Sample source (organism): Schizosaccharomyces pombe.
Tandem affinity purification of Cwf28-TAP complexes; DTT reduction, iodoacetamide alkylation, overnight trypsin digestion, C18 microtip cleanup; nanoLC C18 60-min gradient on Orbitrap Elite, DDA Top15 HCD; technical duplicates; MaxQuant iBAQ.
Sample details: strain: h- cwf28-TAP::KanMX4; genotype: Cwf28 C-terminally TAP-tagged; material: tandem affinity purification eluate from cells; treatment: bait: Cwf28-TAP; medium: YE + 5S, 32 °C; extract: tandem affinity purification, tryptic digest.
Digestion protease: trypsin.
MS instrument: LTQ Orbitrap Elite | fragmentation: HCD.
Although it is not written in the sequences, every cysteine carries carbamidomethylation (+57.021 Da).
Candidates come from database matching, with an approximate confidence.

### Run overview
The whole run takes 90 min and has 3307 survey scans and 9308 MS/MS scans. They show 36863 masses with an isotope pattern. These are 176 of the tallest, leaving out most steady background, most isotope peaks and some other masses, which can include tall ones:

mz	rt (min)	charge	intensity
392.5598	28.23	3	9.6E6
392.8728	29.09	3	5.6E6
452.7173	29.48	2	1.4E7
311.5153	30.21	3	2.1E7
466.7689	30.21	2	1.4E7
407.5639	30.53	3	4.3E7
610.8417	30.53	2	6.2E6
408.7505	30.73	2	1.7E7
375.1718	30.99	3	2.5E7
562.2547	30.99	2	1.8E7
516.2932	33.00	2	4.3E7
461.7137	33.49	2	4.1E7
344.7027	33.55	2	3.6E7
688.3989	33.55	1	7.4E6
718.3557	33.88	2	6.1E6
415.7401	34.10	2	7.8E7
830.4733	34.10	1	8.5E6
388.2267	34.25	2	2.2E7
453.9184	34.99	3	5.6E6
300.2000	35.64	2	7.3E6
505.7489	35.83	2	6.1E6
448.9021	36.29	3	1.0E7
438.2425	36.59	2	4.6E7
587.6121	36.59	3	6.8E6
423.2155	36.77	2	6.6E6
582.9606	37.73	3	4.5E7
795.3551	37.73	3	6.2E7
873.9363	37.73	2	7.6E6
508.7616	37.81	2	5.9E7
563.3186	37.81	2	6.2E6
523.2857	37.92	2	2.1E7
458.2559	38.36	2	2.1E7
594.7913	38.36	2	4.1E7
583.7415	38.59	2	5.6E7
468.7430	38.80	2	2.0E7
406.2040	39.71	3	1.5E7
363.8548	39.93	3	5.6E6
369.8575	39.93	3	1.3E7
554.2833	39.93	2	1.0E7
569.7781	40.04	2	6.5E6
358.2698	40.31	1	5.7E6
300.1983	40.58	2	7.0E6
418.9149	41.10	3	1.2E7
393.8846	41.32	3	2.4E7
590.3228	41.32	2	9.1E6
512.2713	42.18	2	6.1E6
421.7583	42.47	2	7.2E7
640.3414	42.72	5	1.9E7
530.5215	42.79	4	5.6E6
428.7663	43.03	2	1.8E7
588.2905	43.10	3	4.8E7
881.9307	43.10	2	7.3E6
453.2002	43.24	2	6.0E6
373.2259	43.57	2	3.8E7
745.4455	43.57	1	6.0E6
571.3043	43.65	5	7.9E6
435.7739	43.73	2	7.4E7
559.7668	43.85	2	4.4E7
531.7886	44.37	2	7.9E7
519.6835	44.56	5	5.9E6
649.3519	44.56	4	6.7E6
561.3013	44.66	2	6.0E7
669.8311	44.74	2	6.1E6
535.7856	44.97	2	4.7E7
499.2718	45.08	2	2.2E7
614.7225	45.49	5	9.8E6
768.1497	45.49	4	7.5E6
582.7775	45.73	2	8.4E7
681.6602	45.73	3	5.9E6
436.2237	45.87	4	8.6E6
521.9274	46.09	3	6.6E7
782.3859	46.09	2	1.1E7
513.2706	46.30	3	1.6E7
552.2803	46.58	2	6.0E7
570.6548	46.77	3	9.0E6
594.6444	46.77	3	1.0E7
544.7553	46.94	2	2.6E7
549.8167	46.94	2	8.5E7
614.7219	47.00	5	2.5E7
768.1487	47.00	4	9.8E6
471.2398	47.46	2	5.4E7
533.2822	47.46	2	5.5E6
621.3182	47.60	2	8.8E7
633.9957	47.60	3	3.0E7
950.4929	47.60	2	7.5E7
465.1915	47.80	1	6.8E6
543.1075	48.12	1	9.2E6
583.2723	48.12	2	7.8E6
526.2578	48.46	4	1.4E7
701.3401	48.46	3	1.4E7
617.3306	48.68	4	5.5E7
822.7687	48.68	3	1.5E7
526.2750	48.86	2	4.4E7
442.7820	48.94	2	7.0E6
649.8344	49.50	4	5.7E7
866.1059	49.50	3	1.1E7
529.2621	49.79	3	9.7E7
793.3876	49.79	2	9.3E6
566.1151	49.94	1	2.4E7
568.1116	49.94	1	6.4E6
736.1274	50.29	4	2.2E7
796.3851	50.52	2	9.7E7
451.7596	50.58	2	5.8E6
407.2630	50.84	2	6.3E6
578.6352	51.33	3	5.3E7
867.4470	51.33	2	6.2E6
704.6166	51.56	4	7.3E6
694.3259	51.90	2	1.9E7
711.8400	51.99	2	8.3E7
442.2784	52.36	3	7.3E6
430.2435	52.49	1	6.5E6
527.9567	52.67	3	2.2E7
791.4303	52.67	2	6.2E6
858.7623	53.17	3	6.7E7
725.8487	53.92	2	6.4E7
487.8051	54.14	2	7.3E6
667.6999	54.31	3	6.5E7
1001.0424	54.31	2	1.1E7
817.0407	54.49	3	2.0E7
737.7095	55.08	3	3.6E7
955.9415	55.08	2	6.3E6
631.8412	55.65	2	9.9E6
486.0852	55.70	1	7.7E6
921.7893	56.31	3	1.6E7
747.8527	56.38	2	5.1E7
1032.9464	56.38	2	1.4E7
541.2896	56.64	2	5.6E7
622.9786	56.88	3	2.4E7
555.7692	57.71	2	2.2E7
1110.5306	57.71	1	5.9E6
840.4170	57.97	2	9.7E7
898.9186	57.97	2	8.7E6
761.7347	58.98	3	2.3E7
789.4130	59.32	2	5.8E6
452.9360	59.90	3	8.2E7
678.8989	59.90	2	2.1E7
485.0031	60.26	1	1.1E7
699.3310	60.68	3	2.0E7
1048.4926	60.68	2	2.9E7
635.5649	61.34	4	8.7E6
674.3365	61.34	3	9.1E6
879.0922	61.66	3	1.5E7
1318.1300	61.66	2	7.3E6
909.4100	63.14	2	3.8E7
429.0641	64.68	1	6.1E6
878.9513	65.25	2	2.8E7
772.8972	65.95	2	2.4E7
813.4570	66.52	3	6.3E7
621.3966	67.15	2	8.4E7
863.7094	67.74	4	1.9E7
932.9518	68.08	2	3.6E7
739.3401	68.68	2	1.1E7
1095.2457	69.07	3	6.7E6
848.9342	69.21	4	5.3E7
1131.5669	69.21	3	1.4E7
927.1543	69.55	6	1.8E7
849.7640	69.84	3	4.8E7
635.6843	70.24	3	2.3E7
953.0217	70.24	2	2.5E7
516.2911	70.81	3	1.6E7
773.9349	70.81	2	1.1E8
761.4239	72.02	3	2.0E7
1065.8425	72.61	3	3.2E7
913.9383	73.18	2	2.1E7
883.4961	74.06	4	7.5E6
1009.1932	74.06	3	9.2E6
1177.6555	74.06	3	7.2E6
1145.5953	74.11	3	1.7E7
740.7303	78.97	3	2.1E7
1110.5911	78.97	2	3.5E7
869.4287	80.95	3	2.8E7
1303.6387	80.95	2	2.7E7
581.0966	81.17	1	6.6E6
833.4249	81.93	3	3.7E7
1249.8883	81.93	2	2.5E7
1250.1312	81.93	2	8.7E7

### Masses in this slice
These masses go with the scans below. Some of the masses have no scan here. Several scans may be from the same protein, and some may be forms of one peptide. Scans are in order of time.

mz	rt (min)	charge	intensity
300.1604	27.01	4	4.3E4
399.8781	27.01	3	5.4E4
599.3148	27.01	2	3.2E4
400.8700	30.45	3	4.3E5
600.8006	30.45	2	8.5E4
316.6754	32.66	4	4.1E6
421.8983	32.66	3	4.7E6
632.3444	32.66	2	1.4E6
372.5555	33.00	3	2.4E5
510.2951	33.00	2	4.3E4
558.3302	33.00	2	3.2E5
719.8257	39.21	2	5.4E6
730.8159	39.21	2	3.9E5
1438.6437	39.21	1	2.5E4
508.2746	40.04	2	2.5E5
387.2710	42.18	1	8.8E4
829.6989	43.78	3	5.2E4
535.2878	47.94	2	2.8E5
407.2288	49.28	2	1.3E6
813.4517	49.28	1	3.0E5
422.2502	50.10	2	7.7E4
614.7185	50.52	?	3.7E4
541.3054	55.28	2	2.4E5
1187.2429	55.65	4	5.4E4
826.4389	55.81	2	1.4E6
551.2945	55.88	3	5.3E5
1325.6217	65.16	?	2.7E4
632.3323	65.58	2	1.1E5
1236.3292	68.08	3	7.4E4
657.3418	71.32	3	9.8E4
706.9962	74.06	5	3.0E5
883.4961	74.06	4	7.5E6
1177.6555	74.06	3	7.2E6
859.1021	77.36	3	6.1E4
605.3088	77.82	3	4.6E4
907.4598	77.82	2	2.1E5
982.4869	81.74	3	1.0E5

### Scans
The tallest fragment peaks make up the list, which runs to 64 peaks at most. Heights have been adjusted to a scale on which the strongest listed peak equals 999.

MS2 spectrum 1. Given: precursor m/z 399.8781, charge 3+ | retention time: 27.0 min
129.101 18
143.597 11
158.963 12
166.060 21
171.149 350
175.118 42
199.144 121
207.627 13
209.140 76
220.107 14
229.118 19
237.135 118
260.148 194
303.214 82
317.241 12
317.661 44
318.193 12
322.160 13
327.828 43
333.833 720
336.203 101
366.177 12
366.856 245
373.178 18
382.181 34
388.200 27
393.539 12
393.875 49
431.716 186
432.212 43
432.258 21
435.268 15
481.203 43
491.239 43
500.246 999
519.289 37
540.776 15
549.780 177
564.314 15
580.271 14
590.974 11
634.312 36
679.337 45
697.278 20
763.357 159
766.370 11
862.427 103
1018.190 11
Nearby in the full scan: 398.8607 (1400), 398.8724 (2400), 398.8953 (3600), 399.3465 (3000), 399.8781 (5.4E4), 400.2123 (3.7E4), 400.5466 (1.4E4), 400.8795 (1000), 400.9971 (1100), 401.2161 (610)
Peptide matches:
1) VVHVEDSEKR [99%]
Source protein: ATP-dependent RNA helicase ded1 (ded1, O13370)
Annotation: y2-NH3++ (143.597), a2 (171.149), y1 (175.118), b2 (199.144), y3-H2O++ (207.627), VH-CO internal (209.140), VE internal (229.118), VH internal (237.135), y4++ (260.148), y2 (303.214), y5++ (317.661), b3-H2O (318.193), y8+++ (333.833), b3 (336.203), HVE internal (366.177), y9+++ (366.856), y6-H2O++ (373.178), y6++ (382.181), prec-H2O+++ (393.875), y7++ (431.716), y3 (432.258), b4 (435.268), HVED internal (481.203), y8-H2O++ (491.239), y8++ (500.246), y4 (519.289), y9-H2O++ (540.776), y9++ (549.780), b5 (564.314), y5 (634.312), b6 (679.337), y6 (763.357), b7 (766.370), y7 (862.427)

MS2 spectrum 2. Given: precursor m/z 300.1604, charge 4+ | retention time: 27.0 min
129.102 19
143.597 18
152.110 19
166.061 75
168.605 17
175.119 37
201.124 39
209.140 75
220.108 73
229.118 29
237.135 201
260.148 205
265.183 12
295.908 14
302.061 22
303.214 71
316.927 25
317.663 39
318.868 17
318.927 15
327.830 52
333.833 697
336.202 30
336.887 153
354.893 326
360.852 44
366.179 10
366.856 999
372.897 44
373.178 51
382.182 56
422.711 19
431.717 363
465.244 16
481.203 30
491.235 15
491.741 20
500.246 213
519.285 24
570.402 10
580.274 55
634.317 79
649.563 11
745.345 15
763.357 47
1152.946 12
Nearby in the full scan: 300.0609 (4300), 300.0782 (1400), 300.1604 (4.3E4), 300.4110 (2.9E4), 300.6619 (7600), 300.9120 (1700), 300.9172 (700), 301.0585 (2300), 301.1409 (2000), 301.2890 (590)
The same neutral mass as scan 1, at another charge and at about the same time. The peaks in common include that scan's y5, y5++, y6, y6++, y7++, y8++, y8+++ and y9+++.
Peptide matches:
1) VVHVEDSEKR [99%]
Source protein: ATP-dependent RNA helicase ded1 (ded1, O13370)
Annotation: y2-NH3++ (143.597), y2++ (152.110), b3++ (168.605), y1 (175.119), VE-CO internal (201.124), VH-CO internal (209.140), VE internal (229.118), VH internal (237.135), y4++ (260.148), prec-NH3++++ (295.908), y2 (303.214), y5++ (317.663), y8+++ (333.833), b3 (336.202), HVE internal (366.179), y9+++ (366.856), y6-H2O++ (373.178), y6++ (382.182), y7-H2O++ (422.711), y7++ (431.717), VHVE internal (465.244), HVED internal (481.203), y8++ (500.246), y4 (519.285), y5 (634.317), y6-H2O (745.345), y6 (763.357)

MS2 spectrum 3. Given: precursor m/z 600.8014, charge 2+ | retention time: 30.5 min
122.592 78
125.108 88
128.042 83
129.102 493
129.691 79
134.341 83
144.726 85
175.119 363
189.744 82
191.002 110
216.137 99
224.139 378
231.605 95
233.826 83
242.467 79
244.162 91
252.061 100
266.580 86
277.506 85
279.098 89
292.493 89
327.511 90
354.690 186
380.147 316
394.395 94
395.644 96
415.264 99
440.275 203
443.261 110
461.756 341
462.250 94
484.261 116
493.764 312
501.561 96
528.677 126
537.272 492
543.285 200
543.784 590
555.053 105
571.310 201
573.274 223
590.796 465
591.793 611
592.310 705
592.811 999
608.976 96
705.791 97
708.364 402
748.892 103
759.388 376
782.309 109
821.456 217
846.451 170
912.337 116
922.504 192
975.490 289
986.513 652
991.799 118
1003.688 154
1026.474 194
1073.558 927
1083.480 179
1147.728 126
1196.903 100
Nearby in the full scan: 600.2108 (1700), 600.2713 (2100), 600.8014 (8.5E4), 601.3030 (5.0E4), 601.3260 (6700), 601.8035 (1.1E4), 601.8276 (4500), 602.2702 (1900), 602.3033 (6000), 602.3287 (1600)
Peptide matches:
1) DYTIHMHKR [99%]
Source protein: Large ribosomal subunit protein eL31 (rpl31, Q9URX6)
Annotation: y1 (175.119), b2 (279.098), y5++ (354.690), b3 (380.147), y3 (440.275), y7++ (461.756), y8++ (543.285), y4 (571.310), prec-H2O++ (591.793), y5 (708.364), y6 (821.456), y7 (922.504), b8 (1026.474)

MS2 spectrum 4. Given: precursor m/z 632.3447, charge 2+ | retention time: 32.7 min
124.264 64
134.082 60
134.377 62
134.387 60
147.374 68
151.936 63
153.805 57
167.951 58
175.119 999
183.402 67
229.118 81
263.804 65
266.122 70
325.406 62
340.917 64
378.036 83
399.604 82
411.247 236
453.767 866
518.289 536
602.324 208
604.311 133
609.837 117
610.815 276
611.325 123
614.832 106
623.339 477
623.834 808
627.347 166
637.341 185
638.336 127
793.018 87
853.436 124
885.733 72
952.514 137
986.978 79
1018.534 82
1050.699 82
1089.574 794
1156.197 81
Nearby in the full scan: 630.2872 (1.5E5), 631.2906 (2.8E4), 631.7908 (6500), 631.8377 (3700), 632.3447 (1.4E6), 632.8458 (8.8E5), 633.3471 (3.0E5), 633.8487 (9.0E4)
Peptide matches:
1) VEEIRPEVHR [99%]
Source protein: Elongator complex protein 1 (elp1, O59704)
Annotation: y1 (175.119), b2 (229.118), y3 (411.247), y7++ (453.767), y8++ (518.289), prec-H2O++ (623.339), prec-NH3++ (623.834), b5 (627.347), y5 (637.341), b7 (853.436), b8 (952.514), y8-NH3 (1018.534), b9 (1089.574)

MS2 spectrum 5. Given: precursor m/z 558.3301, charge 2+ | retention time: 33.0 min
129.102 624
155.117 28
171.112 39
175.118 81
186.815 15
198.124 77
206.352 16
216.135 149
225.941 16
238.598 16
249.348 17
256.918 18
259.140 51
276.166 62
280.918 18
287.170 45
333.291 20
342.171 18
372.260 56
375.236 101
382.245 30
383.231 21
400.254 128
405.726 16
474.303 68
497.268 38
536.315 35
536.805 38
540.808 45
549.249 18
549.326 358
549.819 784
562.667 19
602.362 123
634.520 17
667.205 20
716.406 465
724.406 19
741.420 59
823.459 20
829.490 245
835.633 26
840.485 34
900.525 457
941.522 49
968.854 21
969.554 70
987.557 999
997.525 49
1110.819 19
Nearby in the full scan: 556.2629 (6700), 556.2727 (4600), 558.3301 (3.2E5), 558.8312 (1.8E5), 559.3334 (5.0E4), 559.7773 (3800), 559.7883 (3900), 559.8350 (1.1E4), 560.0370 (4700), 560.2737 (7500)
Peptide matches:
1) KSAINQVVTR [99%]
Source protein: Large ribosomal subunit protein eL31 (rpl31, Q9URX6)
Annotation: y1 (175.118), b2-H2O (198.124), b2 (216.135), y2-NH3 (259.140), y2 (276.166), b3 (287.170), a4 (372.260), y3 (375.236), b4-H2O (382.245), b4-NH3 (383.231), b4 (400.254), y4 (474.303), b5-NH3 (497.268), prec-H2O++ (549.326), prec-NH3++ (549.819), y5 (602.362), y6 (716.406), b7-NH3 (724.406), b7 (741.420), b8-NH3 (823.459), y7 (829.490), b8 (840.485), y8 (900.525), y9-H2O (969.554), y9 (987.557)

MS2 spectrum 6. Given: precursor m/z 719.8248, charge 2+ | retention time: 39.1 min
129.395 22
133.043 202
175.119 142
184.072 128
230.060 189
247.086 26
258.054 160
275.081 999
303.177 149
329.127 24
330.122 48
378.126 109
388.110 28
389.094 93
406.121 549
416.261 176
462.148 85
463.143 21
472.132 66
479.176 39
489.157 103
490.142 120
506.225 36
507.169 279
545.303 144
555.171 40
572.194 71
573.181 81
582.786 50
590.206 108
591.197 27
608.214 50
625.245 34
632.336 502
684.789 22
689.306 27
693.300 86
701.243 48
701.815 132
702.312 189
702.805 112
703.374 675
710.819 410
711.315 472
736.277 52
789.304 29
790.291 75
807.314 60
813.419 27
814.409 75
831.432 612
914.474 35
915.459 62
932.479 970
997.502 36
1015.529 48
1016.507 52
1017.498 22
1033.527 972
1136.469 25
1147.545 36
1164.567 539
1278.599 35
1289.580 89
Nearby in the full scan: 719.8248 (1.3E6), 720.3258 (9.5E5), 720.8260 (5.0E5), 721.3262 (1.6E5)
Peptide matches:
1) CNMTTQASELQR [99%]
Source protein: Elongator complex protein 1 (elp1, O59704)
Annotation: a1 (133.043), y1 (175.119), a2 (247.086), b2-NH3 (258.054), b2 (275.081), y2 (303.177), a3 (378.126), b3-H2O (388.110), b3-NH3 (389.094), b3 (406.121), y3 (416.261), a4 (479.176), b4-H2O (489.157), b4-NH3 (490.142), b4 (507.169), y4 (545.303), y10++ (582.786), b5-H2O (590.206), b5 (608.214), y5 (632.336), y6 (703.374), prec-H2O++ (710.819), prec-NH3++ (711.315), b6 (736.277), b7-H2O (789.304), b7-NH3 (790.291), b7 (807.314), y7-H2O (813.419), y7-NH3 (814.409), y7 (831.432), y8-H2O (914.474), y8-NH3 (915.459), y8 (932.479), y9-NH3 (1016.507), y9 (1033.527), b10 (1136.469), y10-NH3 (1147.545), y10 (1164.567), y11 (1278.599)

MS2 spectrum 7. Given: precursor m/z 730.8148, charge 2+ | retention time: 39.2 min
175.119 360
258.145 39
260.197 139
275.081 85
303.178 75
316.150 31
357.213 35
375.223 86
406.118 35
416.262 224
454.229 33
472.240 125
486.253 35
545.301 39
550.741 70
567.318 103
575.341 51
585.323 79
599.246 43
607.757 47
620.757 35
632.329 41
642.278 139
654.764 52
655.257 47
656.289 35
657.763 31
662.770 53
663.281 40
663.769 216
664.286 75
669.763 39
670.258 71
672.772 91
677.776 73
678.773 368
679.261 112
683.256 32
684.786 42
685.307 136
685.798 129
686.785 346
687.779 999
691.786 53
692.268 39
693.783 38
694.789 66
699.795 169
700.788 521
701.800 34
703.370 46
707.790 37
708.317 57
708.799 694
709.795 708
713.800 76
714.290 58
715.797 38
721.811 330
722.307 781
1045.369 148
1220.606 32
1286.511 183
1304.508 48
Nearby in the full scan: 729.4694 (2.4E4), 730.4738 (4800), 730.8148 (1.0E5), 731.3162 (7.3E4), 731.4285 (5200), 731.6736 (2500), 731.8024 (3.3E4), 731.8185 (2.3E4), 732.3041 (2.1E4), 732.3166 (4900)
Peptide matches: none found

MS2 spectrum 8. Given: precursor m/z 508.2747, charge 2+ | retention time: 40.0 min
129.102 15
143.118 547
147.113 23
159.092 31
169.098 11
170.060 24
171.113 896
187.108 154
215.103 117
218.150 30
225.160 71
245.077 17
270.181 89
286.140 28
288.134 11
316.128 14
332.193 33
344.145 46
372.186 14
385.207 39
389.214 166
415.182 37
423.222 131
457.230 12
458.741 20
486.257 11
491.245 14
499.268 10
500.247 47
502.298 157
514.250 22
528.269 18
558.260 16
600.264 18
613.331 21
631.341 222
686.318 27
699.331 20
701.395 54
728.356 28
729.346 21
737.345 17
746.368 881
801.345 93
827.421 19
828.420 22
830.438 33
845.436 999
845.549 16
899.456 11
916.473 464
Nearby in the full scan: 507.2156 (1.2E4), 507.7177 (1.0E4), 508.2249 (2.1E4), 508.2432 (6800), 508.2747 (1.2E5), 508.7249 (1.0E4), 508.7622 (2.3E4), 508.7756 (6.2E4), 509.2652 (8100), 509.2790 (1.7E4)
Peptide matches:
1) VAVDELGNAK [99%]
Source protein: Polyadenylate-binding protein, cytoplasmic and nuclear (pab1, P31209)
Annotation: y1-H2O (129.102), a2 (143.118), y1 (147.113), b2 (171.113), VD-CO internal (187.108), VD internal (215.103), y2 (218.150), DE internal (245.077), b3 (270.181), AVD internal (286.140), y3 (332.193), VDE internal (344.145), y4-NH3 (372.186), b4 (385.207), y4 (389.214), AVDE internal (415.182), y8++ (423.222), VDEL internal (457.230), y9++ (458.741), a5 (486.257), prec-H2O++ (499.268), y5 (502.298), b5 (514.250), y6-H2O (613.331), y6 (631.341), y7-H2O (728.356), y7-NH3 (729.346), y7 (746.368), y8-H2O (827.421), y8 (845.436), y9 (916.473)

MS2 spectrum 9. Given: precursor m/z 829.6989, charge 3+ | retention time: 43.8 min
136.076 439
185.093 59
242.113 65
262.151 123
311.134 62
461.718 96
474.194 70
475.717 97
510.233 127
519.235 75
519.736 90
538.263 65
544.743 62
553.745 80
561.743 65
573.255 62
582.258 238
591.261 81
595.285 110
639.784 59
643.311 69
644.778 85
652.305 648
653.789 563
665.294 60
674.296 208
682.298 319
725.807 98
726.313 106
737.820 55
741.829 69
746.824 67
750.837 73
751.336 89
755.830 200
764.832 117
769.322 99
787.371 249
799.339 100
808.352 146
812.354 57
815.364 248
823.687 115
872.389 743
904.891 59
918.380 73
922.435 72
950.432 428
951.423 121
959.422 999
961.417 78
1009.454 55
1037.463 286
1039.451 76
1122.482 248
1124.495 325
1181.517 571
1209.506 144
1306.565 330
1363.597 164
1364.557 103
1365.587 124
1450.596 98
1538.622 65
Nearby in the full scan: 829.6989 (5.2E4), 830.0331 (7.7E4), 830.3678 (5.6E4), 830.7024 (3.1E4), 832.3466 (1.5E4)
Peptide matches:
1) RPTNSSSGYSSGPSYSGYGGFESR [99%]
Source protein: ATP-dependent RNA helicase ded1 (ded1, O13370)
Annotation: Y immonium (136.076), PS internal (185.093), SGP internal (242.113), y2 (262.151), b9++ (475.717), b10-H2O++ (510.233), b10++ (519.235), b10++ iso1 (519.736), y4 (538.263), b11-H2O++ (553.745), y10++ (561.743), b12-H2O++ (582.258), b12++ (591.261), y5 (595.285), b13++ (639.784), b6 (643.311), y12-H2O++ (644.778), y6 (652.305), y12++ (653.789), b14-H2O++ (674.296), y13++ (682.298), y14++ (725.807), y14++ iso1 (726.313), b15-H2O++ (755.830), b15++ (764.832), y15++ (769.322), b8 (787.371), b16-H2O++ (799.339), b16++ (808.352), y7 (815.364), prec-H2O+++ (823.687), y8 (872.389), b18++ (918.380), a9 (922.435), b9 (950.432), y9 (959.422), b10 (1037.463), y10 (1122.482), b11 (1124.495), b12 (1181.517), y11 (1209.506), y12 (1306.565), y13 (1363.597), b14 (1365.587), y14 (1450.596)

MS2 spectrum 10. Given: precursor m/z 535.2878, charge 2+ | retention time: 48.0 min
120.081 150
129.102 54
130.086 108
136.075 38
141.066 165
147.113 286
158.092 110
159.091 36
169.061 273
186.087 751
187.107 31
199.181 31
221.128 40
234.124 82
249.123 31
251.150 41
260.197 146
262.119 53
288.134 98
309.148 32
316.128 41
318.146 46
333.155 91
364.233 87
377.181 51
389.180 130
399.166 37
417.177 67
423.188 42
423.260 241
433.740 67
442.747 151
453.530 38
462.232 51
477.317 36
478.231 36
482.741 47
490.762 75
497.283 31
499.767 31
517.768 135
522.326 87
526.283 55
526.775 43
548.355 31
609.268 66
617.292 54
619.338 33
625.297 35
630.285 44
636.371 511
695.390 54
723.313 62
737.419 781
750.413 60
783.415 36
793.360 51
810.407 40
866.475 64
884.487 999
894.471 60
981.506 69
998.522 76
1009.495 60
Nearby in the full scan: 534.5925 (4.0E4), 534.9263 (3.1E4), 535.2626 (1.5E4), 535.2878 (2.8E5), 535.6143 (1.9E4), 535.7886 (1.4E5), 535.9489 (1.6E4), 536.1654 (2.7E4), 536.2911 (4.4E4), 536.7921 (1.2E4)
Peptide matches:
1) ANFTNVYIK [99%]
Source protein: Polyadenylate-binding protein, cytoplasmic and nuclear (pab1, P31209)
Annotation: F immonium (120.081), y1-H2O (129.102), y1-NH3 (130.086), Y immonium (136.075), y1 (147.113), a2 (158.092), b2-NH3 (169.061), b2 (186.087), FT-CO internal (221.128), NF-CO internal (234.124), FT internal (249.123), y2 (260.197), NF internal (262.119), b3-NH3 (316.128), b3 (333.155), NVY internal (377.181), b4-NH3 (417.177), y3 (423.260), y7-H2O++ (433.740), y7++ (442.747), FTNV internal (462.232), TNVY internal (478.231), y8-H2O++ (490.762), y8++ (499.767), y4 (522.326), prec-H2O++ (526.283), prec-NH3++ (526.775), y5-NH3 (619.338), b6-NH3 (630.285), y5 (636.371), y6 (737.419), y7-H2O (866.475), y7 (884.487), y8-NH3 (981.506), y8 (998.522)

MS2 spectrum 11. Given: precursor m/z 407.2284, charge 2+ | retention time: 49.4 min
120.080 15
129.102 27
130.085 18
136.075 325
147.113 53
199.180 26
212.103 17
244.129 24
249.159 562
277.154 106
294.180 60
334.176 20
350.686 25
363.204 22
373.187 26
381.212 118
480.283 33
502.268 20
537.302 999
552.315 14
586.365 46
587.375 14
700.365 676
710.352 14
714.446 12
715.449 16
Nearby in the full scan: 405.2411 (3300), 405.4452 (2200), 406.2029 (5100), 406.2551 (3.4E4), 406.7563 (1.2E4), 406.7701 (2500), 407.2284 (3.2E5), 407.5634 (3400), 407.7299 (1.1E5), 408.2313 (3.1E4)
Peptide matches:
1) LYGVSFK [99%]
Source protein: Large ribosomal subunit protein eL31 (rpl31, Q9URX6)
Annotation: F immonium (120.080), y1-H2O (129.102), y1-NH3 (130.085), Y immonium (136.075), y1 (147.113), GVS internal (244.129), a2 (249.159), b2 (277.154), y2 (294.180), b3 (334.176), y6++ (350.686), y3-H2O (363.204), y3 (381.212), y4 (480.283), b5-H2O (502.268), y5 (537.302), y6 (700.365)

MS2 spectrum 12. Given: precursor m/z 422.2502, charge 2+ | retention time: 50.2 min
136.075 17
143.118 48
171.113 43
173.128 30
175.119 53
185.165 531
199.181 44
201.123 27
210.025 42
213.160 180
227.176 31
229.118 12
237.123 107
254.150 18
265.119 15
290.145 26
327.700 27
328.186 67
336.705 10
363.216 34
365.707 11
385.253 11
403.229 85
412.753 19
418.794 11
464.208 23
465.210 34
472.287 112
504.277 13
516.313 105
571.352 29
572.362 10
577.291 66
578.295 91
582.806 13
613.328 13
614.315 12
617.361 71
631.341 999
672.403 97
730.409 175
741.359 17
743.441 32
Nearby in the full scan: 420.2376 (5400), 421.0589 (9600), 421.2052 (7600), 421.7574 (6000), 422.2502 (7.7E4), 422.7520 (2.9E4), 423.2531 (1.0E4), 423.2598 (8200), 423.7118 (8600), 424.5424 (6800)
Peptide matches:
1) LVDLIDR [99%]
Source protein: ATP-dependent RNA helicase ded1 (ded1, O13370)
Annotation: y1 (175.119), a2 (185.165), LI-CO internal (199.181), DL-CO internal (201.123), b2 (213.160), LI internal (227.176), DL internal (229.118), y2 (290.145), b3 (328.186), y6++ (365.707), y3 (403.229), y4 (516.313), y5-H2O (613.328), y5-NH3 (614.315), y5 (631.341), y6 (730.409)

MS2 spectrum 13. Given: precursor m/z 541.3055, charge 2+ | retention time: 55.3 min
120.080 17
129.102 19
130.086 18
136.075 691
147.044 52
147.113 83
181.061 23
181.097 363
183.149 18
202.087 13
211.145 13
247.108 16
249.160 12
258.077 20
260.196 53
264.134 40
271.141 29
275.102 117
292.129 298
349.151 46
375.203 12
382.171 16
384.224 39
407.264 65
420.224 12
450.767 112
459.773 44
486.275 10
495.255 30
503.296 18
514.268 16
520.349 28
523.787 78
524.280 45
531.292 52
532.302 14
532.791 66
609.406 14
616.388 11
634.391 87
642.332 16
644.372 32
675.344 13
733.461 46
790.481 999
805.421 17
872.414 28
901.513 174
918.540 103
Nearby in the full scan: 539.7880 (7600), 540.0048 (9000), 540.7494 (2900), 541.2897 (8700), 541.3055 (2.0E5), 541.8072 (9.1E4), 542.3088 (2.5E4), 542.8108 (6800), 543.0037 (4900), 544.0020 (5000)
Peptide matches:
1) YQGVNLFIK [99%]
Source protein: Polyadenylate-binding protein, cytoplasmic and nuclear (pab1, P31209)
Annotation: F immonium (120.080), y1-H2O (129.102), y1-NH3 (130.086), Y immonium (136.075), y1 (147.113), y2 (260.196), a2 (264.134), GVN internal (271.141), b2-NH3 (275.102), b2 (292.129), b3 (349.151), NLF internal (375.203), GVNL internal (384.224), y3 (407.264), y8++ (459.773), y4 (520.349), prec-H2O++ (532.302), prec-NH3++ (532.791), y5 (634.391), b6 (675.344), y6 (733.461), y7 (790.481), y8-NH3 (901.513), y8 (918.540)

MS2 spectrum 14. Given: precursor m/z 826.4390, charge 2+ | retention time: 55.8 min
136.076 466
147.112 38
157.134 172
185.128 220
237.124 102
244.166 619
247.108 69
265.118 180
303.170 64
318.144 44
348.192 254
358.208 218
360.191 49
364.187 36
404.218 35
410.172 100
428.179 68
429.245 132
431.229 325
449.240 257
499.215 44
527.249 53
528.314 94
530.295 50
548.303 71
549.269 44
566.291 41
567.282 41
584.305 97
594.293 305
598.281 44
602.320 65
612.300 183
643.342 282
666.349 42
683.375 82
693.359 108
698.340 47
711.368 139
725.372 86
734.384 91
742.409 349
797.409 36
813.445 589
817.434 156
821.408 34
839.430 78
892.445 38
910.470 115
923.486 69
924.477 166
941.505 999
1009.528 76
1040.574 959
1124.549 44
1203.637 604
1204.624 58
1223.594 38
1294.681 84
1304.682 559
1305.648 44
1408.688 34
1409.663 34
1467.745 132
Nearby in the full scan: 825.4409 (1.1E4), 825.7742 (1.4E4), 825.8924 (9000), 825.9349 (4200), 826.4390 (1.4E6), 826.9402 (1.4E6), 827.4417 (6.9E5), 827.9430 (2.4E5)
Peptide matches:
1) ALYTYVQAVDVANPK [99%]
Source protein: Large ribosomal subunit protein eL31 (rpl31, Q9URX6)
Annotation: Y immonium (136.076), y1 (147.112), a2 (157.134), b2 (185.128), YT-CO internal (237.124), y2 (244.166), YT-H2O internal (247.108), YT internal (265.118), b3 (348.192), y3 (358.208), TYV internal (364.187), YTY-H2O internal (410.172), YTY internal (428.179), y4 (429.245), b4-H2O (431.229), b4 (449.240), YTYV internal (527.249), y5 (528.314), a5 (584.305), b5-H2O (594.293), y11++ (602.320), b5 (612.300), y6 (643.342), a6 (683.375), b6-H2O (693.359), b6 (711.368), y13++ (734.384), y7 (742.409), y8 (813.445), prec-H2O++ (817.434), b7 (839.430), b8 (910.470), y9-H2O (923.486), y9-NH3 (924.477), y9 (941.505), b9 (1009.528), y10 (1040.574), y11 (1203.637), y12 (1304.682), y13 (1467.745)

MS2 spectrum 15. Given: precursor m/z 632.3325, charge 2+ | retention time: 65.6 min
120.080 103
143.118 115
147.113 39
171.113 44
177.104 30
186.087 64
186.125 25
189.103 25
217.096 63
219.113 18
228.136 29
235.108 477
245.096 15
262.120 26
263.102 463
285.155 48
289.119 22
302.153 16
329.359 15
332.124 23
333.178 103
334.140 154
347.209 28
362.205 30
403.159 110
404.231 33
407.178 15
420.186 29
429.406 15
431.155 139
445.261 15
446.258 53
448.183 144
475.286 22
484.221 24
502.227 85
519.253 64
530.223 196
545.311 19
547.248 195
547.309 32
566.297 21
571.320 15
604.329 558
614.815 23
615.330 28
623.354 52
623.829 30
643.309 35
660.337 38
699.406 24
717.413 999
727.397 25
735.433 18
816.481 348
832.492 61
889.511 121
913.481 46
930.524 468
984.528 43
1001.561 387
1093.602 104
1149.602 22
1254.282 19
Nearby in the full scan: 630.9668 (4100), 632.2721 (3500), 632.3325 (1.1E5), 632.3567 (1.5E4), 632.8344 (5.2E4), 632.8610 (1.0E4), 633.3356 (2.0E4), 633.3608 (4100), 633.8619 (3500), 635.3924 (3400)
Peptide matches:
1) N[+0.9840]FANVIGTIGEK [90%]
Source protein: Elongator complex protein 1 (elp1, O59704)
Annotation: F immonium (120.080), IG-CO internal (143.118), y1 (147.113), IG internal (171.113), AN internal (186.087), FA internal (219.113), a2 (235.108), b2-H2O (245.096), b2 (263.102), ANV internal (285.155), y3 (333.178), b3 (334.140), a4 (420.186), b4-NH3 (431.155), y4 (446.258), b4 (448.183), a5 (519.253), b5-NH3 (530.223), b5 (547.248), y5 (547.309), y11-NH3++ (566.297), y6 (604.329), b6-NH3 (643.309), b6 (660.337), y7-H2O (699.406), y7 (717.413), y8 (816.481), b9-H2O (913.481), y9 (930.524), y10-NH3 (984.528), y10 (1001.561)

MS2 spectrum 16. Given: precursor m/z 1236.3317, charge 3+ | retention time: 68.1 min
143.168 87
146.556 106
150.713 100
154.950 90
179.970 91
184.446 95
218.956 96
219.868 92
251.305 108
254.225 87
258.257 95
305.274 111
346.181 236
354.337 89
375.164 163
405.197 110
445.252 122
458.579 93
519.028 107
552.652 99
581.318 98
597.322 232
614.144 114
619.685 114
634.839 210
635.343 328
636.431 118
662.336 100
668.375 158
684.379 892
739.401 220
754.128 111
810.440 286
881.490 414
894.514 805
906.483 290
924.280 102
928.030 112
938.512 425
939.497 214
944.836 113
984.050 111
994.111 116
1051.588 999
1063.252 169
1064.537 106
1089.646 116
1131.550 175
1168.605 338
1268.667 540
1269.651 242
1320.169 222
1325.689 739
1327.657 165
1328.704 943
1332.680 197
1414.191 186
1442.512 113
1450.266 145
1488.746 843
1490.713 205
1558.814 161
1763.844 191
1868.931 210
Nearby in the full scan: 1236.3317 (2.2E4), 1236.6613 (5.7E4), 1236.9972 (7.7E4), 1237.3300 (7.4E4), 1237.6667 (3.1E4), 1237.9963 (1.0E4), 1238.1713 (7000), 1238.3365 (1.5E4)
Peptide matches:
1) LQQQVAAAAGIPAVQYGATGPLIYGPGGYPIPAAVNGR [90%]
Source protein: Polyadenylate-binding protein, cytoplasmic and nuclear (pab1, P31209)
Annotation: y3 (346.181), YGPG internal (375.164), y4 (445.252), y13++ (634.839), y13++ iso1 (635.343), b6 (668.375), y7 (684.379), b7 (739.401), b8 (810.440), b9 (881.490), y9 (894.514), y18++ (906.483), b10 (938.512), b11 (1051.588), y13 (1268.667), y27-NH3++ (1320.169), y14 (1325.689), y27++ (1328.704), y15 (1488.746)

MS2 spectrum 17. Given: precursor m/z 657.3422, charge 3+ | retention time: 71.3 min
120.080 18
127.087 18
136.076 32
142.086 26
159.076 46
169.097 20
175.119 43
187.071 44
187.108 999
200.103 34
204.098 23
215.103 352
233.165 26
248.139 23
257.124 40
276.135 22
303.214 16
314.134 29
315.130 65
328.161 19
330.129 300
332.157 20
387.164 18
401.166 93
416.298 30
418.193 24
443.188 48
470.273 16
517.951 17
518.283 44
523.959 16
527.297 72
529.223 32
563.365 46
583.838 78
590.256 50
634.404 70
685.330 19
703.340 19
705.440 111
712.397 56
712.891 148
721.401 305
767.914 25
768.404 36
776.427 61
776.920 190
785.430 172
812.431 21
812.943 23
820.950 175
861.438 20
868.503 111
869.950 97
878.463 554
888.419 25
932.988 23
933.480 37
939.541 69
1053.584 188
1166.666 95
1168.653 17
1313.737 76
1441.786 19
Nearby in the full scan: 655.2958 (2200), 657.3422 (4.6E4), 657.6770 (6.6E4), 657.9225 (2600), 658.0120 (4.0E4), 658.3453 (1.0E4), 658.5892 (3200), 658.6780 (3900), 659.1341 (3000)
Peptide matches:
1) DVDAQQFINAYAAFLKR [99%]
Source protein: Small ribosomal subunit protein eS19B (rps1902, P79016)
Annotation: F immonium (120.080), Y immonium (136.076), DA-CO internal (159.076), y1 (175.119), DA internal (187.071), a2 (187.108), AQ internal (200.103), b2 (215.103), QF-CO internal (248.139), QQ internal (257.124), QF internal (276.135), y2 (303.214), DAQ internal (315.130), AQQ internal (328.161), b3 (330.129), b4 (401.166), y3 (416.298), DAQQ internal (443.188), y8++ (470.273), y9++ (527.297), b5 (529.223), y4 (563.365), y10++ (583.838), y5 (634.404), y6 (705.440), y12-NH3++ (712.891), y12++ (721.401), y13-NH3++ (776.920), y13++ (785.430), y14-NH3++ (812.431), y14++ (820.950), y7 (868.503), y15-NH3++ (869.950), y15++ (878.463), y8 (939.541), y9 (1053.584), y10 (1166.666), y11 (1313.737), y12 (1441.786)

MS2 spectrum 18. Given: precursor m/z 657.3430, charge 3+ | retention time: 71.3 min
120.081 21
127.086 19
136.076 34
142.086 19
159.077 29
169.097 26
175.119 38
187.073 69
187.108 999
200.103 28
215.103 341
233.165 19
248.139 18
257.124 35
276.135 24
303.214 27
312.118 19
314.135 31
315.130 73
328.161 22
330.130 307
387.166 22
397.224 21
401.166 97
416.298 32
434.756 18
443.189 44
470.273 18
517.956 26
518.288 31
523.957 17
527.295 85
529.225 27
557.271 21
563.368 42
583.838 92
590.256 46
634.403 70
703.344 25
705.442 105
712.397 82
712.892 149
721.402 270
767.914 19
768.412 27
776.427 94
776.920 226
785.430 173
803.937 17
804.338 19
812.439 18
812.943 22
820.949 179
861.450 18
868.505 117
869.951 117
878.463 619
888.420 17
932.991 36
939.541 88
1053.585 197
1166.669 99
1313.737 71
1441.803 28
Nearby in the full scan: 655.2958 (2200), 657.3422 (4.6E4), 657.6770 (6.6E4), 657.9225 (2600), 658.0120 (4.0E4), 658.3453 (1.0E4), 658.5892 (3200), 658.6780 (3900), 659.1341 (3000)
The same precursor as scan 17 and at about the same time. Recurring here: scan 17's y10, y10++, y11, y12, y12++, y13++, y14++ and y15++.
Peptide matches:
1) DVDAQQFINAYAAFLKR [99%]
Source protein: Small ribosomal subunit protein eS19B (rps1902, P79016)
Annotation: F immonium (120.081), Y immonium (136.076), DA-CO internal (159.077), y1 (175.119), DA internal (187.073), a2 (187.108), AQ internal (200.103), b2 (215.103), QF-CO internal (248.139), QQ internal (257.124), QF internal (276.135), y2 (303.214), b3-H2O (312.118), DAQ internal (315.130), AQQ internal (328.161), b3 (330.130), b4 (401.166), y3 (416.298), y7++ (434.756), DAQQ internal (443.189), y8++ (470.273), y9++ (527.295), b5 (529.225), y4 (563.368), y10++ (583.838), y5 (634.403), y6 (705.442), y12-NH3++ (712.892), y12++ (721.402), y13-NH3++ (776.920), y13++ (785.430), y14-NH3++ (812.439), y14-NH3++ iso1 (812.943), y14++ (820.949), y7 (868.505), y15-NH3++ (869.951), y15++ (878.463), y8 (939.541), y9 (1053.585), y10 (1166.669), y11 (1313.737), y12 (1441.803)

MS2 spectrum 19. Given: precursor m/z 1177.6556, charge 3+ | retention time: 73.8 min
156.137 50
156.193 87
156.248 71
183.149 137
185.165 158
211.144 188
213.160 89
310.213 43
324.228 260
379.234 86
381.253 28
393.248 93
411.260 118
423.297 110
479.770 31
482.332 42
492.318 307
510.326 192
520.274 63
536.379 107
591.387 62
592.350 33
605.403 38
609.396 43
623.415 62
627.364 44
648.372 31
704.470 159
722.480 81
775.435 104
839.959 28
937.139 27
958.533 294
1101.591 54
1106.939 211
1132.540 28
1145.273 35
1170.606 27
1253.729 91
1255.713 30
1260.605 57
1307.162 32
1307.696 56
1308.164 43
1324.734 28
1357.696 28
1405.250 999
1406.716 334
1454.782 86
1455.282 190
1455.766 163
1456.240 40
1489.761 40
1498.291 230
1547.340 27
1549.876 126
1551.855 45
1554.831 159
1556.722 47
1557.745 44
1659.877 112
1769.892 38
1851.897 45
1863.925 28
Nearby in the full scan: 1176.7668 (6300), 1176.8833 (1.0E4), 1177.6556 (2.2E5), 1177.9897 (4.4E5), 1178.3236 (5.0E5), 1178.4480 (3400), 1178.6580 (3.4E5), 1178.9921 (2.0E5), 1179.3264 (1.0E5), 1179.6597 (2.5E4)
Peptide matches:
1) VIPILSVPVSTFETALGEQPQAPVVPNVKPFEK [90%]
Source protein: Elongator complex protein 1 (elp1, O59704)
Annotation: IP-CO internal (183.149), a2 (185.165), IP internal (211.144), b2 (213.160), b3 (310.213), IPI internal (324.228), PVVP internal (393.248), PILS internal (411.260), b4 (423.297), y8++ (479.770), PILSV internal (510.326), y4 (520.274), b5 (536.379), b6-H2O (605.403), b6 (623.415), y11++ (627.364), y5 (648.372), b7-H2O (704.470), b7 (722.480), y14++ (775.435), y8 (958.533), y31+++ (1106.939), b12 (1253.729), y24++ (1307.162), y26++ (1405.250), y27++ (1454.782), y27++ iso1 (1455.282), y28-NH3++ (1489.761), y28++ (1498.291), y14 (1549.876), y29++ (1554.831), y31++ (1659.877)

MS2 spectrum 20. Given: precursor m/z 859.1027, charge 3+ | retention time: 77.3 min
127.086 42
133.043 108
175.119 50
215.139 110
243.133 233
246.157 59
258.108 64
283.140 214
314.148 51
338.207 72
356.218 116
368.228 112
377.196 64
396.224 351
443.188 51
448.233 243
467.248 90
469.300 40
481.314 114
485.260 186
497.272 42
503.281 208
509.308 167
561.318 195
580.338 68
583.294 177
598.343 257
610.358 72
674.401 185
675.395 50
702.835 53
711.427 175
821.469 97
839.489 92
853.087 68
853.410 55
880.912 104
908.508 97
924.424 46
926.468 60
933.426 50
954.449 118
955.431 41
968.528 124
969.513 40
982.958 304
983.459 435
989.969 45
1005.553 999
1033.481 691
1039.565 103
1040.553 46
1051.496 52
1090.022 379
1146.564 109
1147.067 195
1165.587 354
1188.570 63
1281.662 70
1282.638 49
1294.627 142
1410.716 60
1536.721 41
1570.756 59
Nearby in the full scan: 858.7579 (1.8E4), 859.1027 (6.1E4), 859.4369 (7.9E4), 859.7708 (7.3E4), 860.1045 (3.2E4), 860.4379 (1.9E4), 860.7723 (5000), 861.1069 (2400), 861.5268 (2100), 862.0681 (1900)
Peptide matches:
1) ELIELLQEANQECPSFLIAMAR [99%]
Source protein: ATP-dependent RNA helicase ded1 (ded1, O13370)
Annotation: C(cam) immonium (133.043), y1 (175.119), a2 (215.139), b2 (243.133), y2 (246.157), QE internal (258.108), ANQ internal (314.148), b3-H2O (338.207), b3 (356.218), y3 (377.196), QEAN internal (443.188), y4 (448.233), b4-H2O (467.248), LIEL internal (469.300), b4 (485.260), y9++ (503.281), y5 (561.318), b5-H2O (580.338), y10++ (583.294), b5 (598.343), y6 (674.401), y12-H2O++ (702.835), b6 (711.427), y7 (821.469), b7 (839.489), y8 (908.508), y16-NH3++ (924.424), b8 (968.528), y9 (1005.553), b9 (1039.565), y10 (1165.587), b11 (1281.662), y11 (1294.627), b12 (1410.716), y13 (1536.721)
Likely interfering peptide: GPQLITGFSAEEGVHYQNETIQR (3+, m/z 858.76): b3 (283.140), b4 (396.224), b5 (509.308), b6 (610.358), y9 (1188.570)

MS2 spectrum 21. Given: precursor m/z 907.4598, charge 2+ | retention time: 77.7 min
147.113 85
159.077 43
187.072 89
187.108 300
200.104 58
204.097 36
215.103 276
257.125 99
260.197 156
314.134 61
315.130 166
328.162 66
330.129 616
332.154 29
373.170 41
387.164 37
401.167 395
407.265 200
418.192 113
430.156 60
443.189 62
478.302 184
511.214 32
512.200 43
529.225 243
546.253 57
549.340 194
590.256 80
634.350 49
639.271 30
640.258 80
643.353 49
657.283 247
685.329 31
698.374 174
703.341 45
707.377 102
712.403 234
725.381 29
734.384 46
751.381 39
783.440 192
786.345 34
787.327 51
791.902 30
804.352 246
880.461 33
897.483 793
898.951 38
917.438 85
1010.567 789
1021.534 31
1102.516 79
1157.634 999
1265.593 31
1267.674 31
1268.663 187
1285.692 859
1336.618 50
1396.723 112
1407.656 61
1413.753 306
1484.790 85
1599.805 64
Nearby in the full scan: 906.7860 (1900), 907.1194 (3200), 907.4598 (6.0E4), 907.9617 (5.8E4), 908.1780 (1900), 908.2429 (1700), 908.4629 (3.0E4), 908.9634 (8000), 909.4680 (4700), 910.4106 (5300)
Relative to scan 17, this peptide measures about 156.10 Da lighter. Shared peaks include scan 17's b2, b3, b4 and b5. Shifted by that mass: that scan's y2 to 147.113 (y1 here), y3 to 260.197 (y2 here), y4 to 407.265 (y3 here), y5 to 478.302 (y4 here), y6 to 549.340 (y5 here).
Peptide matches:
1) DVDAQQFINAYAAFLK [99%]
Source protein: Small ribosomal subunit protein eS19B (rps1902, P79016)
Annotation: y1 (147.113), DA-CO internal (159.077), DA internal (187.072), a2 (187.108), AQ internal (200.104), b2 (215.103), QQ internal (257.125), y2 (260.197), DAQ internal (315.130), AQQ internal (328.162), b3 (330.129), a4 (373.170), b4 (401.167), y3 (407.265), DAQQ internal (443.189), y4 (478.302), b5-H2O (511.214), b5-NH3 (512.200), b5 (529.225), y5 (549.340), b6-H2O (639.271), b6-NH3 (640.258), y11++ (643.353), b6 (657.283), y12++ (707.377), y6 (712.403), y13-NH3++ (734.384), y7 (783.440), b7-H2O (786.345), b7-NH3 (787.327), y14-NH3++ (791.902), b7 (804.352), y8-NH3 (880.461), y8 (897.483), prec-NH3++ (898.951), b8 (917.438), y9 (1010.567), b10 (1102.516), y10 (1157.634), y11-NH3 (1268.663), y11 (1285.692), b12 (1336.618), y12-NH3 (1396.723), b13 (1407.656), y12 (1413.753), y13 (1484.790), y14 (1599.805)

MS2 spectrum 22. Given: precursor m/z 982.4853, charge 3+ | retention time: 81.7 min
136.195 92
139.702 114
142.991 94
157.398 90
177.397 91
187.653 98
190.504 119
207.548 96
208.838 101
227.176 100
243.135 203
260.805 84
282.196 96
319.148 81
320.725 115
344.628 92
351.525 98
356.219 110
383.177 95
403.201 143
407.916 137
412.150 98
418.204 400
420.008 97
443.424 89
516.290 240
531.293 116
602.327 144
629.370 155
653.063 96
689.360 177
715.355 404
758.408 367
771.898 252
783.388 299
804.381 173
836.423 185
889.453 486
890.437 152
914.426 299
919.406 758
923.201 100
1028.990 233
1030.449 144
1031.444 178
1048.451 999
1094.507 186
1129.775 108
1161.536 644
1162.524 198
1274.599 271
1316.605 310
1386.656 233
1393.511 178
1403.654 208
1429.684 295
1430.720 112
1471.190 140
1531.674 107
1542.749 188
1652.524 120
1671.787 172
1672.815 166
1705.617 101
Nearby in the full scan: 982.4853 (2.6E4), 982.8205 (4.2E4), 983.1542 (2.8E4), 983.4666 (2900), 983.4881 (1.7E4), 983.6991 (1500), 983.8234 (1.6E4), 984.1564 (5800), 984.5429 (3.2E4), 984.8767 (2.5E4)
Peptide matches:
1) ITGMLLEMPNSELLELLEDDSALNER [99%]
Source protein: Polyadenylate-binding protein, cytoplasmic and nuclear (pab1, P31209)
Annotation: LL internal (227.176), LE internal (243.135), LLE internal (356.219), b4 (403.201), y3 (418.204), b5 (516.290), y4 (531.293), y5 (602.327), b6 (629.370), y6 (689.360), b7 (758.408), y7 (804.381), b8 (889.453), y8 (919.406), y18++ (1028.990), y9-H2O (1030.449), y9-NH3 (1031.444), y9 (1048.451), y19++ (1094.507), y10 (1161.536), y11 (1274.599), b12 (1316.605), y12-NH3 (1386.656), y12 (1403.654), b13 (1429.684)

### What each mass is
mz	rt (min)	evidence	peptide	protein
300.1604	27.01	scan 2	VVHVEDSEKR	ded1
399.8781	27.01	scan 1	VVHVEDSEKR	ded1
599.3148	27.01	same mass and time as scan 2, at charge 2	VVHVEDSEKR	ded1
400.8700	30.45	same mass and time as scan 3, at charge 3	DYTIHMHKR	rpl31
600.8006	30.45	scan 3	DYTIHMHKR	rpl31
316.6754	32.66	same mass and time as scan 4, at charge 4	VEEIRPEVHR	elp1
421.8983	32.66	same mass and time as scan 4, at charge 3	VEEIRPEVHR	elp1
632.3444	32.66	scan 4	VEEIRPEVHR	elp1
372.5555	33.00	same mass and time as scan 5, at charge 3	KSAINQVVTR	rpl31
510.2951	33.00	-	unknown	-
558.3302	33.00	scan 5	KSAINQVVTR	rpl31
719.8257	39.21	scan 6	CNMTTQASELQR	elp1
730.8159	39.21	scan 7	unknown	-
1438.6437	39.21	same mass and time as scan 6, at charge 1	CNMTTQASELQR	elp1
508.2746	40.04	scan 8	VAVDELGNAK	pab1
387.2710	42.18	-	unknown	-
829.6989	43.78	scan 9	RPTNSSSGYSSGPSYSGYGGFESR	ded1
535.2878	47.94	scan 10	ANFTNVYIK	pab1
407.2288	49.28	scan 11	LYGVSFK	rpl31
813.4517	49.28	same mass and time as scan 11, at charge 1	LYGVSFK	rpl31
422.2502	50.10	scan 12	LVDLIDR	ded1
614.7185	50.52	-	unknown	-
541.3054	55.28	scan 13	YQGVNLFIK	pab1
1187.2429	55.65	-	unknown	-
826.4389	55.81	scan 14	ALYTYVQAVDVANPK	rpl31
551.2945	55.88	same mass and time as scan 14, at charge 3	ALYTYVQAVDVANPK	rpl31
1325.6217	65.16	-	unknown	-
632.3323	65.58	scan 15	N[+0.9840]FANVIGTIGEK	elp1
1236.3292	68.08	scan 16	LQQQVAAAAGIPAVQYGATGPLIYGPGGYPIPAAVNGR	pab1
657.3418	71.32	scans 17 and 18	DVDAQQFINAYAAFLKR	rps1902
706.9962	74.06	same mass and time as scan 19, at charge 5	VIPILSVPVSTFETALGEQPQAPVVPNVKPFEK	elp1
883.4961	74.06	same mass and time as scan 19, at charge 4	VIPILSVPVSTFETALGEQPQAPVVPNVKPFEK	elp1
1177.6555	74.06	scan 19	VIPILSVPVSTFETALGEQPQAPVVPNVKPFEK	elp1
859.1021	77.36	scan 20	ELIELLQEANQECPSFLIAMAR	ded1
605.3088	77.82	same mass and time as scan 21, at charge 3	DVDAQQFINAYAAFLK	rps1902
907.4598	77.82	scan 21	DVDAQQFINAYAAFLK	rps1902
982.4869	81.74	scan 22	ITGMLLEMPNSELLELLEDDSALNER	pab1

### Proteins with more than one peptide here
- Scans 1, 2, 9, 12 and 20: 4 peptides of ATP-dependent RNA helicase ded1 (ded1, O13370). These scans cover residues 316-322, 408-417, 544-565 and 596-619 of its 636 residues.
- Scans 3, 5, 11 and 14: 4 peptides of Large ribosomal subunit protein eL31 (rpl31, Q9URX6). These scans cover residues 6-31 and 91-105 of its 113 residues.
- Scans 4, 6, 15 and 19: 4 peptides of Elongator complex protein 1 (elp1, O59704). These scans cover residues 1175-1184 and 1192-1248 of its 1253 residues.
- Scans 8, 10, 13, 16 and 22: 5 peptides of Polyadenylate-binding protein, cytoplasmic and nuclear (pab1, P31209). These scans cover residues 199-208, 258-266, 361-369, 461-498 and 608-633 of its 653 residues.
- Scans 17, 18 and 21: 2 peptides of Small ribosomal subunit protein eS19B (rps1902, P79016). These scans cover residues 8-24 of its 143 residues.